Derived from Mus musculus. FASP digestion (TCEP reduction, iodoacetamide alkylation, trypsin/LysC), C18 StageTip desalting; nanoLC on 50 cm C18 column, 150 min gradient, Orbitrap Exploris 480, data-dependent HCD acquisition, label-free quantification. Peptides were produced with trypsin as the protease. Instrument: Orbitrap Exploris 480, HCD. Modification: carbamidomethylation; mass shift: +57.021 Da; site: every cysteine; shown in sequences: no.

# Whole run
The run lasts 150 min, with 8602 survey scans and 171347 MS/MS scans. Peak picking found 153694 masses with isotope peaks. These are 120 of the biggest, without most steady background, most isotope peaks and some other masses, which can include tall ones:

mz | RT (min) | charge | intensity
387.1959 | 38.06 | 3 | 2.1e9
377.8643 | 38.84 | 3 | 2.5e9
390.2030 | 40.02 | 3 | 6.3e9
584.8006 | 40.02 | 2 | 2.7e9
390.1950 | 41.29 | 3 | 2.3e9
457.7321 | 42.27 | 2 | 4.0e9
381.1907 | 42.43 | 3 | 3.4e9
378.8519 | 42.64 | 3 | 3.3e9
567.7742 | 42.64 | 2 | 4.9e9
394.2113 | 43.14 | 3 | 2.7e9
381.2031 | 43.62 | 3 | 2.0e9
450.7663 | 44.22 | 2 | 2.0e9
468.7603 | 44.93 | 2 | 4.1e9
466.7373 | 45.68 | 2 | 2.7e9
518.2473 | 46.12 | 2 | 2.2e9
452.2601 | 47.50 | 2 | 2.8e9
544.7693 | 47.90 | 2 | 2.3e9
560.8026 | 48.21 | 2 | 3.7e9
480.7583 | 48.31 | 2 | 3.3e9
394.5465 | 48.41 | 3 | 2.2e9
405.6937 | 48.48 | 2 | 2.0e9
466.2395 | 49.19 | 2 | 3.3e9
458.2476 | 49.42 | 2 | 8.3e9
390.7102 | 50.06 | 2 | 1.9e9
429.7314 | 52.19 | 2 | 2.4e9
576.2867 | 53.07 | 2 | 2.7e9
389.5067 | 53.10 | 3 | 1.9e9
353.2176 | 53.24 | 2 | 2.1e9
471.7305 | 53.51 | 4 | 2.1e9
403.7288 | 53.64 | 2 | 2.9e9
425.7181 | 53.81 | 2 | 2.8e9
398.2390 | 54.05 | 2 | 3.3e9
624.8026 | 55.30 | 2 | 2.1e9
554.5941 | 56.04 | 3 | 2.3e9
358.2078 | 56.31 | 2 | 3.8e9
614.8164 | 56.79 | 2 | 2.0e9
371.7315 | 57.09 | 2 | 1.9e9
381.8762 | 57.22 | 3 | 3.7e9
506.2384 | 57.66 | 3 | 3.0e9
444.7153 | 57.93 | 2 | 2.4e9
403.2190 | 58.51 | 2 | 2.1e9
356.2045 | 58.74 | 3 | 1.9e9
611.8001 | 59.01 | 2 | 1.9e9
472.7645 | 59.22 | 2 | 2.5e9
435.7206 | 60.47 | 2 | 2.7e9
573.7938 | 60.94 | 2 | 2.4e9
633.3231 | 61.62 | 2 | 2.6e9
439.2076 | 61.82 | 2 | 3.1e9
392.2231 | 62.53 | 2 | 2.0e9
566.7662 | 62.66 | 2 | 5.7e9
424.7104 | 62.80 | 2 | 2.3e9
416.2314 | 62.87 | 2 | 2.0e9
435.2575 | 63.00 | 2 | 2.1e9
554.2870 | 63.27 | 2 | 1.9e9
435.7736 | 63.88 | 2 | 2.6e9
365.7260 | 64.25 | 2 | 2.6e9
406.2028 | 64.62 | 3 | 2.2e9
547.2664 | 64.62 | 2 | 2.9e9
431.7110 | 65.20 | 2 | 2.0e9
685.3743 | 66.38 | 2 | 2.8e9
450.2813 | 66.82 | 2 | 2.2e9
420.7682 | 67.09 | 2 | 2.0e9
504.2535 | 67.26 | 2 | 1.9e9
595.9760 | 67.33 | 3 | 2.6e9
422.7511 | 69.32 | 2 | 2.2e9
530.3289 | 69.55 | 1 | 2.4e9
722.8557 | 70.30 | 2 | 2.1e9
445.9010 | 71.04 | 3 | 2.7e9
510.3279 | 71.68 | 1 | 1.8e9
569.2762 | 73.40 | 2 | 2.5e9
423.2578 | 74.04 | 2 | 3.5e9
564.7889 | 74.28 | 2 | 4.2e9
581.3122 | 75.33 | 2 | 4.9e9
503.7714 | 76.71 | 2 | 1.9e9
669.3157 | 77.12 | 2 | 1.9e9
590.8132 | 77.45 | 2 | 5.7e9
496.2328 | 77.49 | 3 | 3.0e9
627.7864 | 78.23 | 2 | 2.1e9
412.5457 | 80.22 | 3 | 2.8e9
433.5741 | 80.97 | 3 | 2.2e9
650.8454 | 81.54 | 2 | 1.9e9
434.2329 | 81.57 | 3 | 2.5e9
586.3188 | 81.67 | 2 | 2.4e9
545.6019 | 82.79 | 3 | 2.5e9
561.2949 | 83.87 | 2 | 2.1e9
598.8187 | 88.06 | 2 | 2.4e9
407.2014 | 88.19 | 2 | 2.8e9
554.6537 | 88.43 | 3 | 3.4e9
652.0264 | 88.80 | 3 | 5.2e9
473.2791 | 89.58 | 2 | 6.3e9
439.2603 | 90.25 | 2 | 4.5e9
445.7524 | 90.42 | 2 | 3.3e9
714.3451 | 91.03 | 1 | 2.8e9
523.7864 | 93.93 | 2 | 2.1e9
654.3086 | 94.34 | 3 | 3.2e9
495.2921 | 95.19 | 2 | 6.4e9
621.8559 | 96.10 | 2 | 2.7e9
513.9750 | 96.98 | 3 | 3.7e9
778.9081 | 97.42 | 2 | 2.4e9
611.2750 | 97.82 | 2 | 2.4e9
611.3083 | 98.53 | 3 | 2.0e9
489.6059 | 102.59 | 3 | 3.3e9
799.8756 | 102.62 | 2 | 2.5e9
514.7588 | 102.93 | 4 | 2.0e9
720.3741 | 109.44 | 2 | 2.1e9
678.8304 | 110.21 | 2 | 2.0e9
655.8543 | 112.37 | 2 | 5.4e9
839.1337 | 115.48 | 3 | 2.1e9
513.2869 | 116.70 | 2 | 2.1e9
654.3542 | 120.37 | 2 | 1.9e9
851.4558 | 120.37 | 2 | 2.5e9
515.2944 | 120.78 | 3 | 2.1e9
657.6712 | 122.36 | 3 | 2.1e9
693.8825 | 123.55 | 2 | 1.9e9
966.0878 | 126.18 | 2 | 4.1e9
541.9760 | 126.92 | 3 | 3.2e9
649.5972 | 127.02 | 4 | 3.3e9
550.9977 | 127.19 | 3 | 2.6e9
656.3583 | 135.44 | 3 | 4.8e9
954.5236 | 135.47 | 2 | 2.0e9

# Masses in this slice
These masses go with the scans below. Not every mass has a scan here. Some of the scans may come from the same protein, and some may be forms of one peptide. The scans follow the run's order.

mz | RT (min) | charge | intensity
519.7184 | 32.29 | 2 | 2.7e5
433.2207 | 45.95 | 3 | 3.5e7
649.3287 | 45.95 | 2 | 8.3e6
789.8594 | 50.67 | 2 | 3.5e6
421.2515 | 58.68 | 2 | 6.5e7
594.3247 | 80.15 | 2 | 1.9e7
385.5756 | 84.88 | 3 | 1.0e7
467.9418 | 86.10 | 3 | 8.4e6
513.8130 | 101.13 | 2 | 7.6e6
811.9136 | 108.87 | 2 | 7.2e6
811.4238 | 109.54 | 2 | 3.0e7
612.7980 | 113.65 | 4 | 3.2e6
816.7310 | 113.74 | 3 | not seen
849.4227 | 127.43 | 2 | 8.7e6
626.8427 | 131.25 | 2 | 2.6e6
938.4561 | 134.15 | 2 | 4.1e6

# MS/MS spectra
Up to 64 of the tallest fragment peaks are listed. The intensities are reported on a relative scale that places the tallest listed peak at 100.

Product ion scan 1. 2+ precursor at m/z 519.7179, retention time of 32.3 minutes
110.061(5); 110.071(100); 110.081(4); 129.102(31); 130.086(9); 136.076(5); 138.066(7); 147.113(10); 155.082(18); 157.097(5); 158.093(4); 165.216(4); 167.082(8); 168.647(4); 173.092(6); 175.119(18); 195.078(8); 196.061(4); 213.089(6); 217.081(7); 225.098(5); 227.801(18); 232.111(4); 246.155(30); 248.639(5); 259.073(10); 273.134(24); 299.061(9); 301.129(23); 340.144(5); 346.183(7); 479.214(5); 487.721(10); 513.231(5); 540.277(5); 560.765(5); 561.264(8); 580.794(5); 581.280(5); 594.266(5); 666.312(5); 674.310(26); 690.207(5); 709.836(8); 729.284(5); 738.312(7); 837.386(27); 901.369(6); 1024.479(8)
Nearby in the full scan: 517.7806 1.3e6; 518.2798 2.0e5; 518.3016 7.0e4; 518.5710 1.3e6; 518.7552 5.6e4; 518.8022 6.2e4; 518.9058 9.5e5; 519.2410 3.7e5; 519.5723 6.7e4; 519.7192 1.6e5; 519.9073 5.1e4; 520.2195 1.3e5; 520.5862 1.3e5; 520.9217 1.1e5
Likeliest peptide: HYTEM[+15.9949]DAR (high)
Marked peaks: 110.07 imm H, 136.08 imm Y, 158.09 y1-17, 175.12 y1, 246.16 y2, 273.13 a2, 301.13 b2, 487.72 precursor-64^2+, 674.31 y6-64, 729.28 b6-64, 738.31 y6, 901.37 y7

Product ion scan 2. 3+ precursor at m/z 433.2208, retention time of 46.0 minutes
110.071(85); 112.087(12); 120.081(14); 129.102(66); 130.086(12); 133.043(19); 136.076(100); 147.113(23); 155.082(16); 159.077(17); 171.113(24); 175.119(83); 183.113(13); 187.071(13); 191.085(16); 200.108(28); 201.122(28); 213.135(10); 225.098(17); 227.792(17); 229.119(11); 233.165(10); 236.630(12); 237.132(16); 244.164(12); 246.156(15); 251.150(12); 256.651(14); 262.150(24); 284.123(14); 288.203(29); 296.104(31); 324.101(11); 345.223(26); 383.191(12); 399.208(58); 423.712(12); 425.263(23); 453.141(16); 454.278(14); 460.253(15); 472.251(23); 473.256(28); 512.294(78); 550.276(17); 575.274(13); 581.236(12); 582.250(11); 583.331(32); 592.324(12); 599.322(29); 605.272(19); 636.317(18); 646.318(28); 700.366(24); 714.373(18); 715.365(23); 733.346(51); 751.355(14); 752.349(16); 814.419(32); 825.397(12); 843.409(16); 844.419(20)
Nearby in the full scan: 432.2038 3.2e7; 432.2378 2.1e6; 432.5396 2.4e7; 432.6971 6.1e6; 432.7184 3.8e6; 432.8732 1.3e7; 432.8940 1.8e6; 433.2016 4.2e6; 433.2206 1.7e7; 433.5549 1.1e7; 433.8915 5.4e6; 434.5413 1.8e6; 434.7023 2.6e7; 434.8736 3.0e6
Likeliest peptide: TPGEVNTSLHSR (high)
Marked peaks: 110.07 imm H, 112.09 imm R-17, 171.11 a2, 175.12 y1, 200.11 y3^2+, 256.65 y4^2+, 262.15 y2, 284.12 PGE internal, 383.19 PGEV internal, 399.21 y3, 512.29 y4, 550.28 y10^2+, 599.32 y5, 700.37 y6, 814.42 y7
Probably mixed in: KCYEMASHLR/3 at m/z 432.20, with 288.20 y2, 425.26 y3, 581.24 b4, 583.33 y5, 714.37 y6, 843.41 y7

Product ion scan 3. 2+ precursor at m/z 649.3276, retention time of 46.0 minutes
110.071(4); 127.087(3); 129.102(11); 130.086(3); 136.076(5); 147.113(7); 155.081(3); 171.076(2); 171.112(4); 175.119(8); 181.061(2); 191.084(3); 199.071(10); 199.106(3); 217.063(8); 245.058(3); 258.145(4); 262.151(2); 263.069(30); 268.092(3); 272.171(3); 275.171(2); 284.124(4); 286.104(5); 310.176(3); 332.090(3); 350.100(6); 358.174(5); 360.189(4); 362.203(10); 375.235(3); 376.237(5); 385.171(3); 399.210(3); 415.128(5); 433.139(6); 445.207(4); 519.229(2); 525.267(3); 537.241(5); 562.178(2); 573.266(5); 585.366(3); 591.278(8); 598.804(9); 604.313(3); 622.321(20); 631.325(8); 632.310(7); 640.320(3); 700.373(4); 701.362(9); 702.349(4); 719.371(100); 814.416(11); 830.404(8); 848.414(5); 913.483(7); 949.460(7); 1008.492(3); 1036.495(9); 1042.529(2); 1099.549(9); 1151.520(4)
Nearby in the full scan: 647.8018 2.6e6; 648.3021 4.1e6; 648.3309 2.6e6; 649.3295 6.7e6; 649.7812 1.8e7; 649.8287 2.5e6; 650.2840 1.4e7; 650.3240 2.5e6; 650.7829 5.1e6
The same neutral mass as scan 2, at another charge and at about the same time. Shared peaks include that scan's y1, y2, y3, y6 and y7.
Likeliest peptide: TPGEVNTSLHSR (high)
Marked peaks: 110.07 imm H, 171.11 a2, 175.12 y1, 199.11 b2, 262.15 y2, 385.17 b4, 399.21 y3, 598.80 y11^2+, 640.32 precursor-18^2+, 700.37 y6, 814.42 y7, 913.48 y8, 1036.50 b10, 1042.53 y9, 1099.55 y10
Probably mixed in: M[+15.9949]DSTEPPYSQK/2 at m/z 649.78, with 147.11 y1, 263.07 b2, 275.17 y2, 350.10 b3, 362.20 y3, 525.27 y4, 622.32 y5, 719.37 y6, 848.41 y7, 949.46 y8, 1151.52 y10

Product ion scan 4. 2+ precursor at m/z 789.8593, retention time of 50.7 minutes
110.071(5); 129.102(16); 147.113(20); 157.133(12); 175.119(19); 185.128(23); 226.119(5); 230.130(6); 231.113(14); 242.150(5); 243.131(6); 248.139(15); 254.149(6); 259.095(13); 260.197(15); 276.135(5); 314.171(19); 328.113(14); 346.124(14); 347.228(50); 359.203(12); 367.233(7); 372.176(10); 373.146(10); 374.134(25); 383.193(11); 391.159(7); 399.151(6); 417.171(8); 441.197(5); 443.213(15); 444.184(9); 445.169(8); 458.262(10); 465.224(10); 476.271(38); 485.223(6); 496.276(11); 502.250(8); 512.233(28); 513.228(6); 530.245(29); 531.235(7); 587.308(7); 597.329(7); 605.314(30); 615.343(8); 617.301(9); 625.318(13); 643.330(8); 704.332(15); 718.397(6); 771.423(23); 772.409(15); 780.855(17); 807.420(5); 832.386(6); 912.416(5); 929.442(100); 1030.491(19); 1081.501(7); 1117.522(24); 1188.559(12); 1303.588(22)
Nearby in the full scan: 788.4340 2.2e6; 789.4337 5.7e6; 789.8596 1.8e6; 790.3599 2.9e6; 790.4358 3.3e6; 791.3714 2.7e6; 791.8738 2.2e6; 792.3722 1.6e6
Likeliest peptide: QFDASTPQSGSNPSR (high)
Marked peaks: 175.12 y1, 248.14 a2, 276.14 b2, 359.20 y3, 373.15 b3-18, 374.13 b3-17, 391.16 b3, 444.18 b4-18, 445.17 b4-17, 465.22 y9^2+, 617.30 y6, 704.33 y7, 780.86 precursor-18^2+, 832.39 y8, 912.42 y9-17, 929.44 y9, 1030.49 y10, 1117.52 y11, 1188.56 y12, 1303.59 y13

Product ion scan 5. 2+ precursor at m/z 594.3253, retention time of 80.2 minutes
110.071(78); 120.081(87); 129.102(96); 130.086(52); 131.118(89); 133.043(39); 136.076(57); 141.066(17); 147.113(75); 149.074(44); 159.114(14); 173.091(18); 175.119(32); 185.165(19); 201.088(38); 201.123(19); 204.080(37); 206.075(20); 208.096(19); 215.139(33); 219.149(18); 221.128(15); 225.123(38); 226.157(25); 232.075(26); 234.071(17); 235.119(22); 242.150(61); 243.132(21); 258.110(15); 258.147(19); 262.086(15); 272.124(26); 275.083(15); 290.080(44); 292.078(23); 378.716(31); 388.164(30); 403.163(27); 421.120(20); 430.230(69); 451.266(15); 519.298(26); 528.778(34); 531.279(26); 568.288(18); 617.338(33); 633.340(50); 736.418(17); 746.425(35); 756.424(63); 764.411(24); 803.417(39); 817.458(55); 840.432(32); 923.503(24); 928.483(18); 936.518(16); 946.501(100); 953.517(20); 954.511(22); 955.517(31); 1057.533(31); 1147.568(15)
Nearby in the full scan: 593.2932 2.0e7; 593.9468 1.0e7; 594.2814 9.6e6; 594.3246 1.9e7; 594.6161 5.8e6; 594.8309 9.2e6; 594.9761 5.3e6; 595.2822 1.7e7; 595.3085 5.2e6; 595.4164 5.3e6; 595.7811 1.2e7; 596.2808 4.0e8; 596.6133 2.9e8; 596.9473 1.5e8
Likeliest peptide: IQEALNCLVK (high)
Marked peaks: 129.10 y1-18, 130.09 y1-17, 133.04 imm C(cam), 147.11 y1, 225.12 b2-17, 242.15 b2, 388.16 LNC internal, 519.30 y4, 528.78 y9-18^2+, 633.34 y5, 746.43 y6, 817.46 y7, 928.48 y8-18, 946.50 y8, 1057.53 y9-17
Probably mixed in: MCEIVFEDPKTPGEK/3 at m/z 593.95, with 292.08 b2, 421.12 b3, 430.23 y4, 531.28 y5, 756.42 y7, 1147.57 y10

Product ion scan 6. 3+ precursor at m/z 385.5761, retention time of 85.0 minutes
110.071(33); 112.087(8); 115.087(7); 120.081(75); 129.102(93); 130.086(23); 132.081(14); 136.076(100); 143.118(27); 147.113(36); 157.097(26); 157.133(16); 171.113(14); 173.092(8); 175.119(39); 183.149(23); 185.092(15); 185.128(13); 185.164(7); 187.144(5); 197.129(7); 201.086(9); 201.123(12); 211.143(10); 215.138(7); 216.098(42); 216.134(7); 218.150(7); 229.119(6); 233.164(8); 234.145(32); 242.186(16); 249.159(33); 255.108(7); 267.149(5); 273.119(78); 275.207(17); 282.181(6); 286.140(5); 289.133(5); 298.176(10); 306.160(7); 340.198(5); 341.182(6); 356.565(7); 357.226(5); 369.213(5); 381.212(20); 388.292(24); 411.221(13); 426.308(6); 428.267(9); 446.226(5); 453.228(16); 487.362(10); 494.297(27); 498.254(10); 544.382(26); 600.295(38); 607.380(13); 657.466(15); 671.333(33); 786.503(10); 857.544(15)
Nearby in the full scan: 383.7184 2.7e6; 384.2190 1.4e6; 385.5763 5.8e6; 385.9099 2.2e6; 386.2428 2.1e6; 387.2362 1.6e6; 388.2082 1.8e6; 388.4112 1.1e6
Likeliest peptide: SPLAELGVLKK (high)
Marked peaks: 129.10 y1-18, 130.09 y1-17, 147.11 y1, 157.10 a2, 185.09 b2, 275.21 y2, 298.18 b3, 356.57 y10^3+, 369.21 b4, 388.29 y3, 487.36 y4, 498.25 b5, 544.38 y5, 657.47 y6, 786.50 y7, 857.54 y8

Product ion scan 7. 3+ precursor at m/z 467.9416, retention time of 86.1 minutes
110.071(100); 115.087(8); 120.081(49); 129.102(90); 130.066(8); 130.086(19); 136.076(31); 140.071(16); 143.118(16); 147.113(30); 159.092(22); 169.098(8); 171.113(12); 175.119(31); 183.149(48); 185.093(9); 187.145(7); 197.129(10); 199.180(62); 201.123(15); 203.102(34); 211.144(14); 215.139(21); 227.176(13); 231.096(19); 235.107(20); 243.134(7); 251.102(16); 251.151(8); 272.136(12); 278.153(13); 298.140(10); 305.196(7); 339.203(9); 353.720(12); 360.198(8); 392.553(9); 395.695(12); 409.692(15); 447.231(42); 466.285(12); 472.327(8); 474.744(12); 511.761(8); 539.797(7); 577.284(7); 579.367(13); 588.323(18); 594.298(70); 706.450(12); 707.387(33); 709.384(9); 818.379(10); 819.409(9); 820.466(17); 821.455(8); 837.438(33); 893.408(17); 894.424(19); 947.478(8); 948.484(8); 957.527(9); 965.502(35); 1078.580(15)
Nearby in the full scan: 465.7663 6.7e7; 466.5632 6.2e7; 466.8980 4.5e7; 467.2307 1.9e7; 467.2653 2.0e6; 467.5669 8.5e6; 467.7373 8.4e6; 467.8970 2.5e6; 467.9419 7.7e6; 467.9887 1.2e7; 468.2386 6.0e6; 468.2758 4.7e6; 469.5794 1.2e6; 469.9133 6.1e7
Likeliest peptide: LLPLQEEIYRK (high)
Marked peaks: 129.10 y1-18, 130.09 y1-17, 136.08 imm Y, 147.11 y1, 199.18 a2, 227.18 b2, 339.20 PLQ internal, 392.55 y9^3+, 466.29 y3, 474.74 y7-17^2+, 539.80 y8^2+, 579.37 y4, 588.32 y9^2+, 837.44 y6, 947.48 y7-18, 948.48 y7-17, 965.50 y7, 1078.58 y8
Probably mixed in: TELEDHSVHLLFSANR/4 at m/z 467.74, with 175.12 y1, 231.10 b2, 360.20 y3, 447.23 y4, 594.30 y5, 707.39 y6, 820.47 y7, 957.53 y8

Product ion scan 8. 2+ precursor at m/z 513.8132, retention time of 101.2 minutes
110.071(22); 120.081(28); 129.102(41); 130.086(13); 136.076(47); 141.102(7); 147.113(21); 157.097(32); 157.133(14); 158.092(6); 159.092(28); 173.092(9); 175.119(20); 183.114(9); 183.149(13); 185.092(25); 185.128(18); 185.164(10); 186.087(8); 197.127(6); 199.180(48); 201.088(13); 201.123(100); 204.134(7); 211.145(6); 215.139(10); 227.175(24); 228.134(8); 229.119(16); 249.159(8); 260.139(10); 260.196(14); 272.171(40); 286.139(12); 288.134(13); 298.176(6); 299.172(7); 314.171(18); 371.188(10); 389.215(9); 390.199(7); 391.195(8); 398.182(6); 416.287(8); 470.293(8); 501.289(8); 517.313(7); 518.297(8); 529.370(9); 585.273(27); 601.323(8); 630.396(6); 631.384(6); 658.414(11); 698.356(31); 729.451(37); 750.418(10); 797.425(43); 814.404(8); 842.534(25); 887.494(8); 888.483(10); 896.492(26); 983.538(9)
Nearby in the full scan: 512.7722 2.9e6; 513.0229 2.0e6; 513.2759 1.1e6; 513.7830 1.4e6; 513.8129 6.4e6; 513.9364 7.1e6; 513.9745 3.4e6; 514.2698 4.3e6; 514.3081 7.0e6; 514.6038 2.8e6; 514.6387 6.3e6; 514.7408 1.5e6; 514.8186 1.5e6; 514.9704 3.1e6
Relative to scan 6, the neutral mass is about 128.09 Da lighter. Recurring here: scan 6's b2, b3 and y1. Shifted by that mass: that scan's y3 to 260.20 (y2 here), y5 to 416.29 (y4 here), y6 to 529.37 (y5 here), y7 to 658.41 (y6 here), y8 to 729.45 (y7 here).
Likeliest peptide: SPLAELGVLK (high)
Marked peaks: 129.10 y1-18, 130.09 y1-17, 147.11 y1, 157.10 a2, 185.09 b2, 260.20 y2, 298.18 b3, 416.29 y4, 470.29 y9^2+, 529.37 y5, 658.41 y6, 729.45 y7, 842.53 y8
Probably mixed in: DLGATWVVLGHSER/3 at m/z 513.93, with 175.12 y1, 229.12 b2, 286.14 b3, 391.20 y3, 585.27 y5, 698.36 y6, 797.43 y7, 896.49 y8

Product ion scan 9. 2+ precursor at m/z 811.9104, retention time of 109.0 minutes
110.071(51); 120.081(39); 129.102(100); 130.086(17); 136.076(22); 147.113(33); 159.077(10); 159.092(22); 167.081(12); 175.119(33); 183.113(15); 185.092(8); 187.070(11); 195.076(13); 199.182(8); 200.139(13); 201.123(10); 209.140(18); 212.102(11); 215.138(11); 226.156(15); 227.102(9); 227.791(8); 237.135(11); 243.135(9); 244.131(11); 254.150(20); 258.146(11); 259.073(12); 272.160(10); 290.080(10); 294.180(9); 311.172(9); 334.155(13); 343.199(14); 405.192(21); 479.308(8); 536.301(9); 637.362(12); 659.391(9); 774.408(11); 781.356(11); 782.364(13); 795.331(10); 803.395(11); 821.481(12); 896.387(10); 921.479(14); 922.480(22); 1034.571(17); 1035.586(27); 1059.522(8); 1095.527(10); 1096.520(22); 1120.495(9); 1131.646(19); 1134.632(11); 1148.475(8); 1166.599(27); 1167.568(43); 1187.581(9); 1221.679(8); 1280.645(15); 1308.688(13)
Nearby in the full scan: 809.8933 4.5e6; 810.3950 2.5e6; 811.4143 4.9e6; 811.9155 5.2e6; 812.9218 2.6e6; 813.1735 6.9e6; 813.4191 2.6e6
Likeliest peptide: QM[+15.9949]TDPNVALTFLEK (medium)
Marked peaks: 120.08 imm F, 129.10 y1-18, 130.09 y1-17, 147.11 y1, 212.10 b2-64, 258.15 y2-18, 259.07 b2-17, 536.30 y4, 637.36 y5, 803.40 precursor-17^2+, 821.48 y7, 1034.57 y9, 1131.65 y10

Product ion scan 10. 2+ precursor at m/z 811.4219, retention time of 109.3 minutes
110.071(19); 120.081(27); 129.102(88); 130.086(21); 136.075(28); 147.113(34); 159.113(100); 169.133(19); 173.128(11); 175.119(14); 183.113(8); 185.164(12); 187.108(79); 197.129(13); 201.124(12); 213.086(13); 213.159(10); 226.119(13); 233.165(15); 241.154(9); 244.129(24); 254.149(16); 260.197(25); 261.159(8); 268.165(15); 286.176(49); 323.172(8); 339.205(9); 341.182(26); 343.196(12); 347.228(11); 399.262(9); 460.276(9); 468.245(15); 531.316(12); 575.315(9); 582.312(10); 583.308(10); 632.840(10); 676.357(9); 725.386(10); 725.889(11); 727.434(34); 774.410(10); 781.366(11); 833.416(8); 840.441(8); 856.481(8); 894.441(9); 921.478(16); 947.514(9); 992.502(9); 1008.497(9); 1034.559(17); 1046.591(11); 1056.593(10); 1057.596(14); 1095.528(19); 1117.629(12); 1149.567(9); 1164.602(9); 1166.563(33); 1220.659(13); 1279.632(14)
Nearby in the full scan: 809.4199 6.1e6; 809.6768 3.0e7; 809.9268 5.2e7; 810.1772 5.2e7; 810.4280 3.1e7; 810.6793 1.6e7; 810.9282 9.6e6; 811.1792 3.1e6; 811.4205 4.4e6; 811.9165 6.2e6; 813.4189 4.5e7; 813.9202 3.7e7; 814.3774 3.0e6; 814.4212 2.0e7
Likeliest peptide: VTAAIASNIWAAYDR (high)
Marked peaks: 136.08 imm Y, 173.13 a2, 175.12 y1, 183.11 b2-18, 201.12 b2, 254.15 b3-18, 343.20 b4, 781.37 y6, 894.44 y7, 1008.50 y8, 1095.53 y9, 1166.56 y10, 1279.63 y11

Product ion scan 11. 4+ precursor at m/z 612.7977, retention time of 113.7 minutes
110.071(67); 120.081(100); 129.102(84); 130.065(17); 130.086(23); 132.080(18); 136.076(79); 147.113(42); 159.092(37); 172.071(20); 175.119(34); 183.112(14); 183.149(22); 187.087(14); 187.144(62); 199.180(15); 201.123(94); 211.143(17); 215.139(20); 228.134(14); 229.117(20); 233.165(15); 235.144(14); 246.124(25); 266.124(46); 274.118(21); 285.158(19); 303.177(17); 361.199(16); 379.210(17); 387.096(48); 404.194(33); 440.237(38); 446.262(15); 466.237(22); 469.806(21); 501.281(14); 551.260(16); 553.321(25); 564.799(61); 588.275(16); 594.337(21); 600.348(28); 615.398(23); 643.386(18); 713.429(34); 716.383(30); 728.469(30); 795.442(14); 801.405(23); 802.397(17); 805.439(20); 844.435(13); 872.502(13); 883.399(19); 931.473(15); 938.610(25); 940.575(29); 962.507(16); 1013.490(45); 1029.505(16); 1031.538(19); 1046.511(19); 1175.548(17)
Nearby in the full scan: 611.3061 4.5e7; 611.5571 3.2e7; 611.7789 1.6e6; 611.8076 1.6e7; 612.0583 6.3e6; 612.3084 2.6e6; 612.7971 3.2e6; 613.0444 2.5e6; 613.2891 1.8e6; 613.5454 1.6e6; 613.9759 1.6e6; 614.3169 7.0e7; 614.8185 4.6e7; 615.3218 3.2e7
Likeliest peptide: DLSVKEELDMLEDSQYIHQR (high)
Marked peaks: 110.07 imm H, 136.08 imm Y, 175.12 y1, 201.12 a2, 229.12 b2, 303.18 y2, 379.21 IHQ internal, 440.24 y3, 466.24 y7^2+, 553.32 y4, 588.28 y9^2+, 716.38 y5, 801.41 b7, 844.44 y6, 931.47 y7, 1029.51 b9, 1046.51 y8, 1175.55 y9

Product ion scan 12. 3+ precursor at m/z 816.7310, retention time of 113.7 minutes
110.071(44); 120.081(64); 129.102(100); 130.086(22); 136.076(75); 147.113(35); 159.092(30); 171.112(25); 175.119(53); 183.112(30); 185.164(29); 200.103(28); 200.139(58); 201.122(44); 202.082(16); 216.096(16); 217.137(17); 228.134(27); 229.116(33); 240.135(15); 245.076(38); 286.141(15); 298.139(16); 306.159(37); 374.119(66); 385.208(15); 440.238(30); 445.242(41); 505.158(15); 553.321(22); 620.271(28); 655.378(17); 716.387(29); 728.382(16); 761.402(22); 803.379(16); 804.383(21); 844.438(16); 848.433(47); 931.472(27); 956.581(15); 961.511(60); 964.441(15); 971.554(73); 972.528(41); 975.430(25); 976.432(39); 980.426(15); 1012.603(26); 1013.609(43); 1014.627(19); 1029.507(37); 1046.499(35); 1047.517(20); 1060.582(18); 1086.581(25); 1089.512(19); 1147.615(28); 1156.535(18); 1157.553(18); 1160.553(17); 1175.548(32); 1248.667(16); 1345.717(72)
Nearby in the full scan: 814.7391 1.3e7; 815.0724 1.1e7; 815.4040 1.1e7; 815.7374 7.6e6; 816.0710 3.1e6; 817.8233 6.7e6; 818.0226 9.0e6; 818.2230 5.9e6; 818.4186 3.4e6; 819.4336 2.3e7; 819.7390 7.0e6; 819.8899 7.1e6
The same neutral mass as scan 11, in a different charge state and at about the same time. Recurring here: that scan's y1, y3, y4, y5, y6, y7, y8 and y9.
Likeliest peptide: DLSVKEELDMLEDSQYIHQR (high)
Marked peaks: 110.07 imm H, 136.08 imm Y, 175.12 y1, 201.12 a2, 229.12 b2, 298.14 b3-18, 440.24 y3, 553.32 y4, 716.39 y5, 844.44 y6, 931.47 y7, 1029.51 b9, 1046.50 y8, 1160.55 b10, 1175.55 y9

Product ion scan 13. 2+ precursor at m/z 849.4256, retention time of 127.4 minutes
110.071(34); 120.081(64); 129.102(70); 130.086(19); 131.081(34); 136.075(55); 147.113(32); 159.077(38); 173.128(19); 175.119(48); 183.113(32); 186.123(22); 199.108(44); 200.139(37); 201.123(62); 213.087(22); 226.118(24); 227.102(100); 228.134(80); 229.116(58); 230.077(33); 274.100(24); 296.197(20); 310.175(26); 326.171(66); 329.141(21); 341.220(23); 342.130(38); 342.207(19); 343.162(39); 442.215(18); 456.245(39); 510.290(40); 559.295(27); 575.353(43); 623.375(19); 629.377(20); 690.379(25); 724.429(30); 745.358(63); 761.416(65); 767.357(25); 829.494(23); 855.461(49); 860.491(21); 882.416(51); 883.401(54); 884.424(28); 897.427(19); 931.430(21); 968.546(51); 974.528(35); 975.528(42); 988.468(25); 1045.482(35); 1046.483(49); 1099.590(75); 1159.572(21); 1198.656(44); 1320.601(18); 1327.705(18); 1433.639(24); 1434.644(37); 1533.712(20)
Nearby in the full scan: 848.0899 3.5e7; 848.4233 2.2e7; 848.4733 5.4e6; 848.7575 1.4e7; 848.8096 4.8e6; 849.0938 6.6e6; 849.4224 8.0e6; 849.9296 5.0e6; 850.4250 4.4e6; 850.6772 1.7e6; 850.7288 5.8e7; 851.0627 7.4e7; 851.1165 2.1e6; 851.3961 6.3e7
Likeliest peptide: SADPEVMLMTLSLYK (high)
Marked peaks: 129.10 y1-18, 130.09 y1-17, 131.08 a2, 136.08 imm Y, 147.11 y1, 159.08 b2, 274.10 b3, 310.18 y2, 326.17 PEV internal, 342.13 DPE internal, 510.29 y4, 623.38 y5, 724.43 y6, 855.46 y7, 968.55 y8, 1099.59 y9, 1198.66 y10, 1327.71 y11, 1533.71 b14-18
Probably mixed in: KIISLSQLLQEDSLNVADLSSLR/3 at m/z 848.14, with 175.12 y1, 575.35 y5, 690.38 y6, 761.42 y7, 974.53 y9

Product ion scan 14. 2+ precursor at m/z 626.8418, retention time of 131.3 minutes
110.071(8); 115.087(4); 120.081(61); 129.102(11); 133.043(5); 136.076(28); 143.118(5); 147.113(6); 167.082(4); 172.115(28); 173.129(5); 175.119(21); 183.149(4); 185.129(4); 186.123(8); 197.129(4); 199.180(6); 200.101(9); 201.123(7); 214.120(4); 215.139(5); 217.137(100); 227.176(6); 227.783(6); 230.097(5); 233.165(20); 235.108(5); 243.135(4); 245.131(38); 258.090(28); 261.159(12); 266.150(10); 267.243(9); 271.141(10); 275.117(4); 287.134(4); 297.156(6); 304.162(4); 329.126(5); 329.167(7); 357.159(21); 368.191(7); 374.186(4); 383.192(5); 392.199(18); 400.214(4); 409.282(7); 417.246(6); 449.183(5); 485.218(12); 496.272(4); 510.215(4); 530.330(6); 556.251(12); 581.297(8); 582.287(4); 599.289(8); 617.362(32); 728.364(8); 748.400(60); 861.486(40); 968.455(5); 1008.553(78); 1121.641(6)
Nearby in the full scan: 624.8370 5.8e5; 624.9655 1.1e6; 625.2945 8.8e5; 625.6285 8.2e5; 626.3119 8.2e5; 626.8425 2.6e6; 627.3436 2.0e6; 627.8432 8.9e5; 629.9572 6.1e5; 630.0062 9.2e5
Likeliest peptide: MIFLMSLLER (high)
Marked peaks: 120.08 imm F, 173.13 SL-28 internal, 175.12 y1, 199.18 LL-28 internal, 201.12 SL internal, 215.14 LE-28 internal, 217.14 a2, 227.18 LL internal, 233.17 IF-28 internal, 243.14 LE internal, 245.13 b2, 261.16 IF internal, 287.13 y2-17, 304.16 y2, 374.19 b3-18, 392.20 b3, 417.25 y3, 496.27 y8-17^2+, 530.33 y4, 617.36 y5, 748.40 y6, 861.49 y7, 1008.55 y8, 1121.64 y9

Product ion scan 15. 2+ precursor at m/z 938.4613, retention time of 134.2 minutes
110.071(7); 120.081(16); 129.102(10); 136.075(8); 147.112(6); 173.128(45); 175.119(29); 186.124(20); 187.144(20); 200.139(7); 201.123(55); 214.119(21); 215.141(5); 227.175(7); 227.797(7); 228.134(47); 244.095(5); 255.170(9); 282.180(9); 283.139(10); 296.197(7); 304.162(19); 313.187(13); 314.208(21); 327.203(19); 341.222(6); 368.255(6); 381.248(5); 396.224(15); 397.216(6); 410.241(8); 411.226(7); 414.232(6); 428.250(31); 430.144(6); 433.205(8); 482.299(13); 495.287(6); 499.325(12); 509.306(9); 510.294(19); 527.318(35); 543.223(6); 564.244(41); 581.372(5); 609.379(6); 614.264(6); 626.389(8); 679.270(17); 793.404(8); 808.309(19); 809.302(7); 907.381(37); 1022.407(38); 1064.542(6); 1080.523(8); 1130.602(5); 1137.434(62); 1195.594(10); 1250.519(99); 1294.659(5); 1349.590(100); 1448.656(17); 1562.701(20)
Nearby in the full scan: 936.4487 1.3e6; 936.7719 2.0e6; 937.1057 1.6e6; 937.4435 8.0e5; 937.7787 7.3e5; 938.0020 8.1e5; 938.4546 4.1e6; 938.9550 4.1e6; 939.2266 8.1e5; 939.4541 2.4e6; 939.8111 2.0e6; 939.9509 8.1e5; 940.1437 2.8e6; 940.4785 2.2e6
Likeliest peptide: SLINVVLDDVEDMEER (fairly high)
Marked peaks: 173.13 a2, 175.12 y1, 186.12 NV-28 internal, 200.14 IN-28 internal, 201.12 b2, 214.12 NV internal, 227.18 LI internal, 228.13 IN internal, 296.20 b3-18, 304.16 y2, 313.19 NVV internal, 314.21 b3, 327.20 INV internal, 410.24 b4-18, 411.23 b4-17, 428.25 b4, 433.21 y3, 499.33 a5, 509.31 b5-18, 510.29 b5-17, 527.32 b5, 564.24 y4, 626.39 b6, 679.27 y5, 808.31 y6, 907.38 y7, 1022.41 y8, 1137.43 y9, 1250.52 y10, 1294.66 b12-18, 1349.59 y11, 1448.66 y12, 1562.70 y13

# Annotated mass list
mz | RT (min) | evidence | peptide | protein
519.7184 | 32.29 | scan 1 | HYTEM[+15.9949]DAR | Cdc42ep1
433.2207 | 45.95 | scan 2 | TPGEVNTSLHSR | Ercc6l
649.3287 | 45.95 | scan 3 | TPGEVNTSLHSR | Ercc6l
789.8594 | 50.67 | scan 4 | QFDASTPQSGSNPSR | Ercc6l
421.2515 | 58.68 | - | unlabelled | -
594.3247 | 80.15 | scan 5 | IQEALNCLVK | Ercc6l
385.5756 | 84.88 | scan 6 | SPLAELGVLKK | Ercc6l
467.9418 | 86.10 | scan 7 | LLPLQEEIYRK | Ercc6l
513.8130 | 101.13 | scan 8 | SPLAELGVLK | Ercc6l
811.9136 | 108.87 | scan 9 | QM[+15.9949]TDPNVALTFLEK (uncertain) | Psmd13, if the peptide is right
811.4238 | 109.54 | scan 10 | VTAAIASNIWAAYDR | Lamtor2
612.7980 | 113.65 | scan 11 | DLSVKEELDMLEDSQYIHQR | Ercc6l
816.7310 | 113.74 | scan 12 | DLSVKEELDMLEDSQYIHQR | Ercc6l
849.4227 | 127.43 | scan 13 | SADPEVMLMTLSLYK | Ercc6l
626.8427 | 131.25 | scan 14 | MIFLMSLLER | Ercc6l
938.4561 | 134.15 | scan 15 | SLINVVLDDVEDMEER | Ercc6l

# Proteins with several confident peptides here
- Scans 2, 3, 4, 5, 6, 7, 8, 11, 12, 13, 14 and 15: 10 peptides of DNA excision repair protein ERCC-6-like (Ercc6l, Q8BHK9). These scans cover residues 374-384, 400-410, 465-474, 684-703, 1052-1066, 1073-1084, 1092-1107, 1207-1216 and 1222-1236 of its 1240 residues.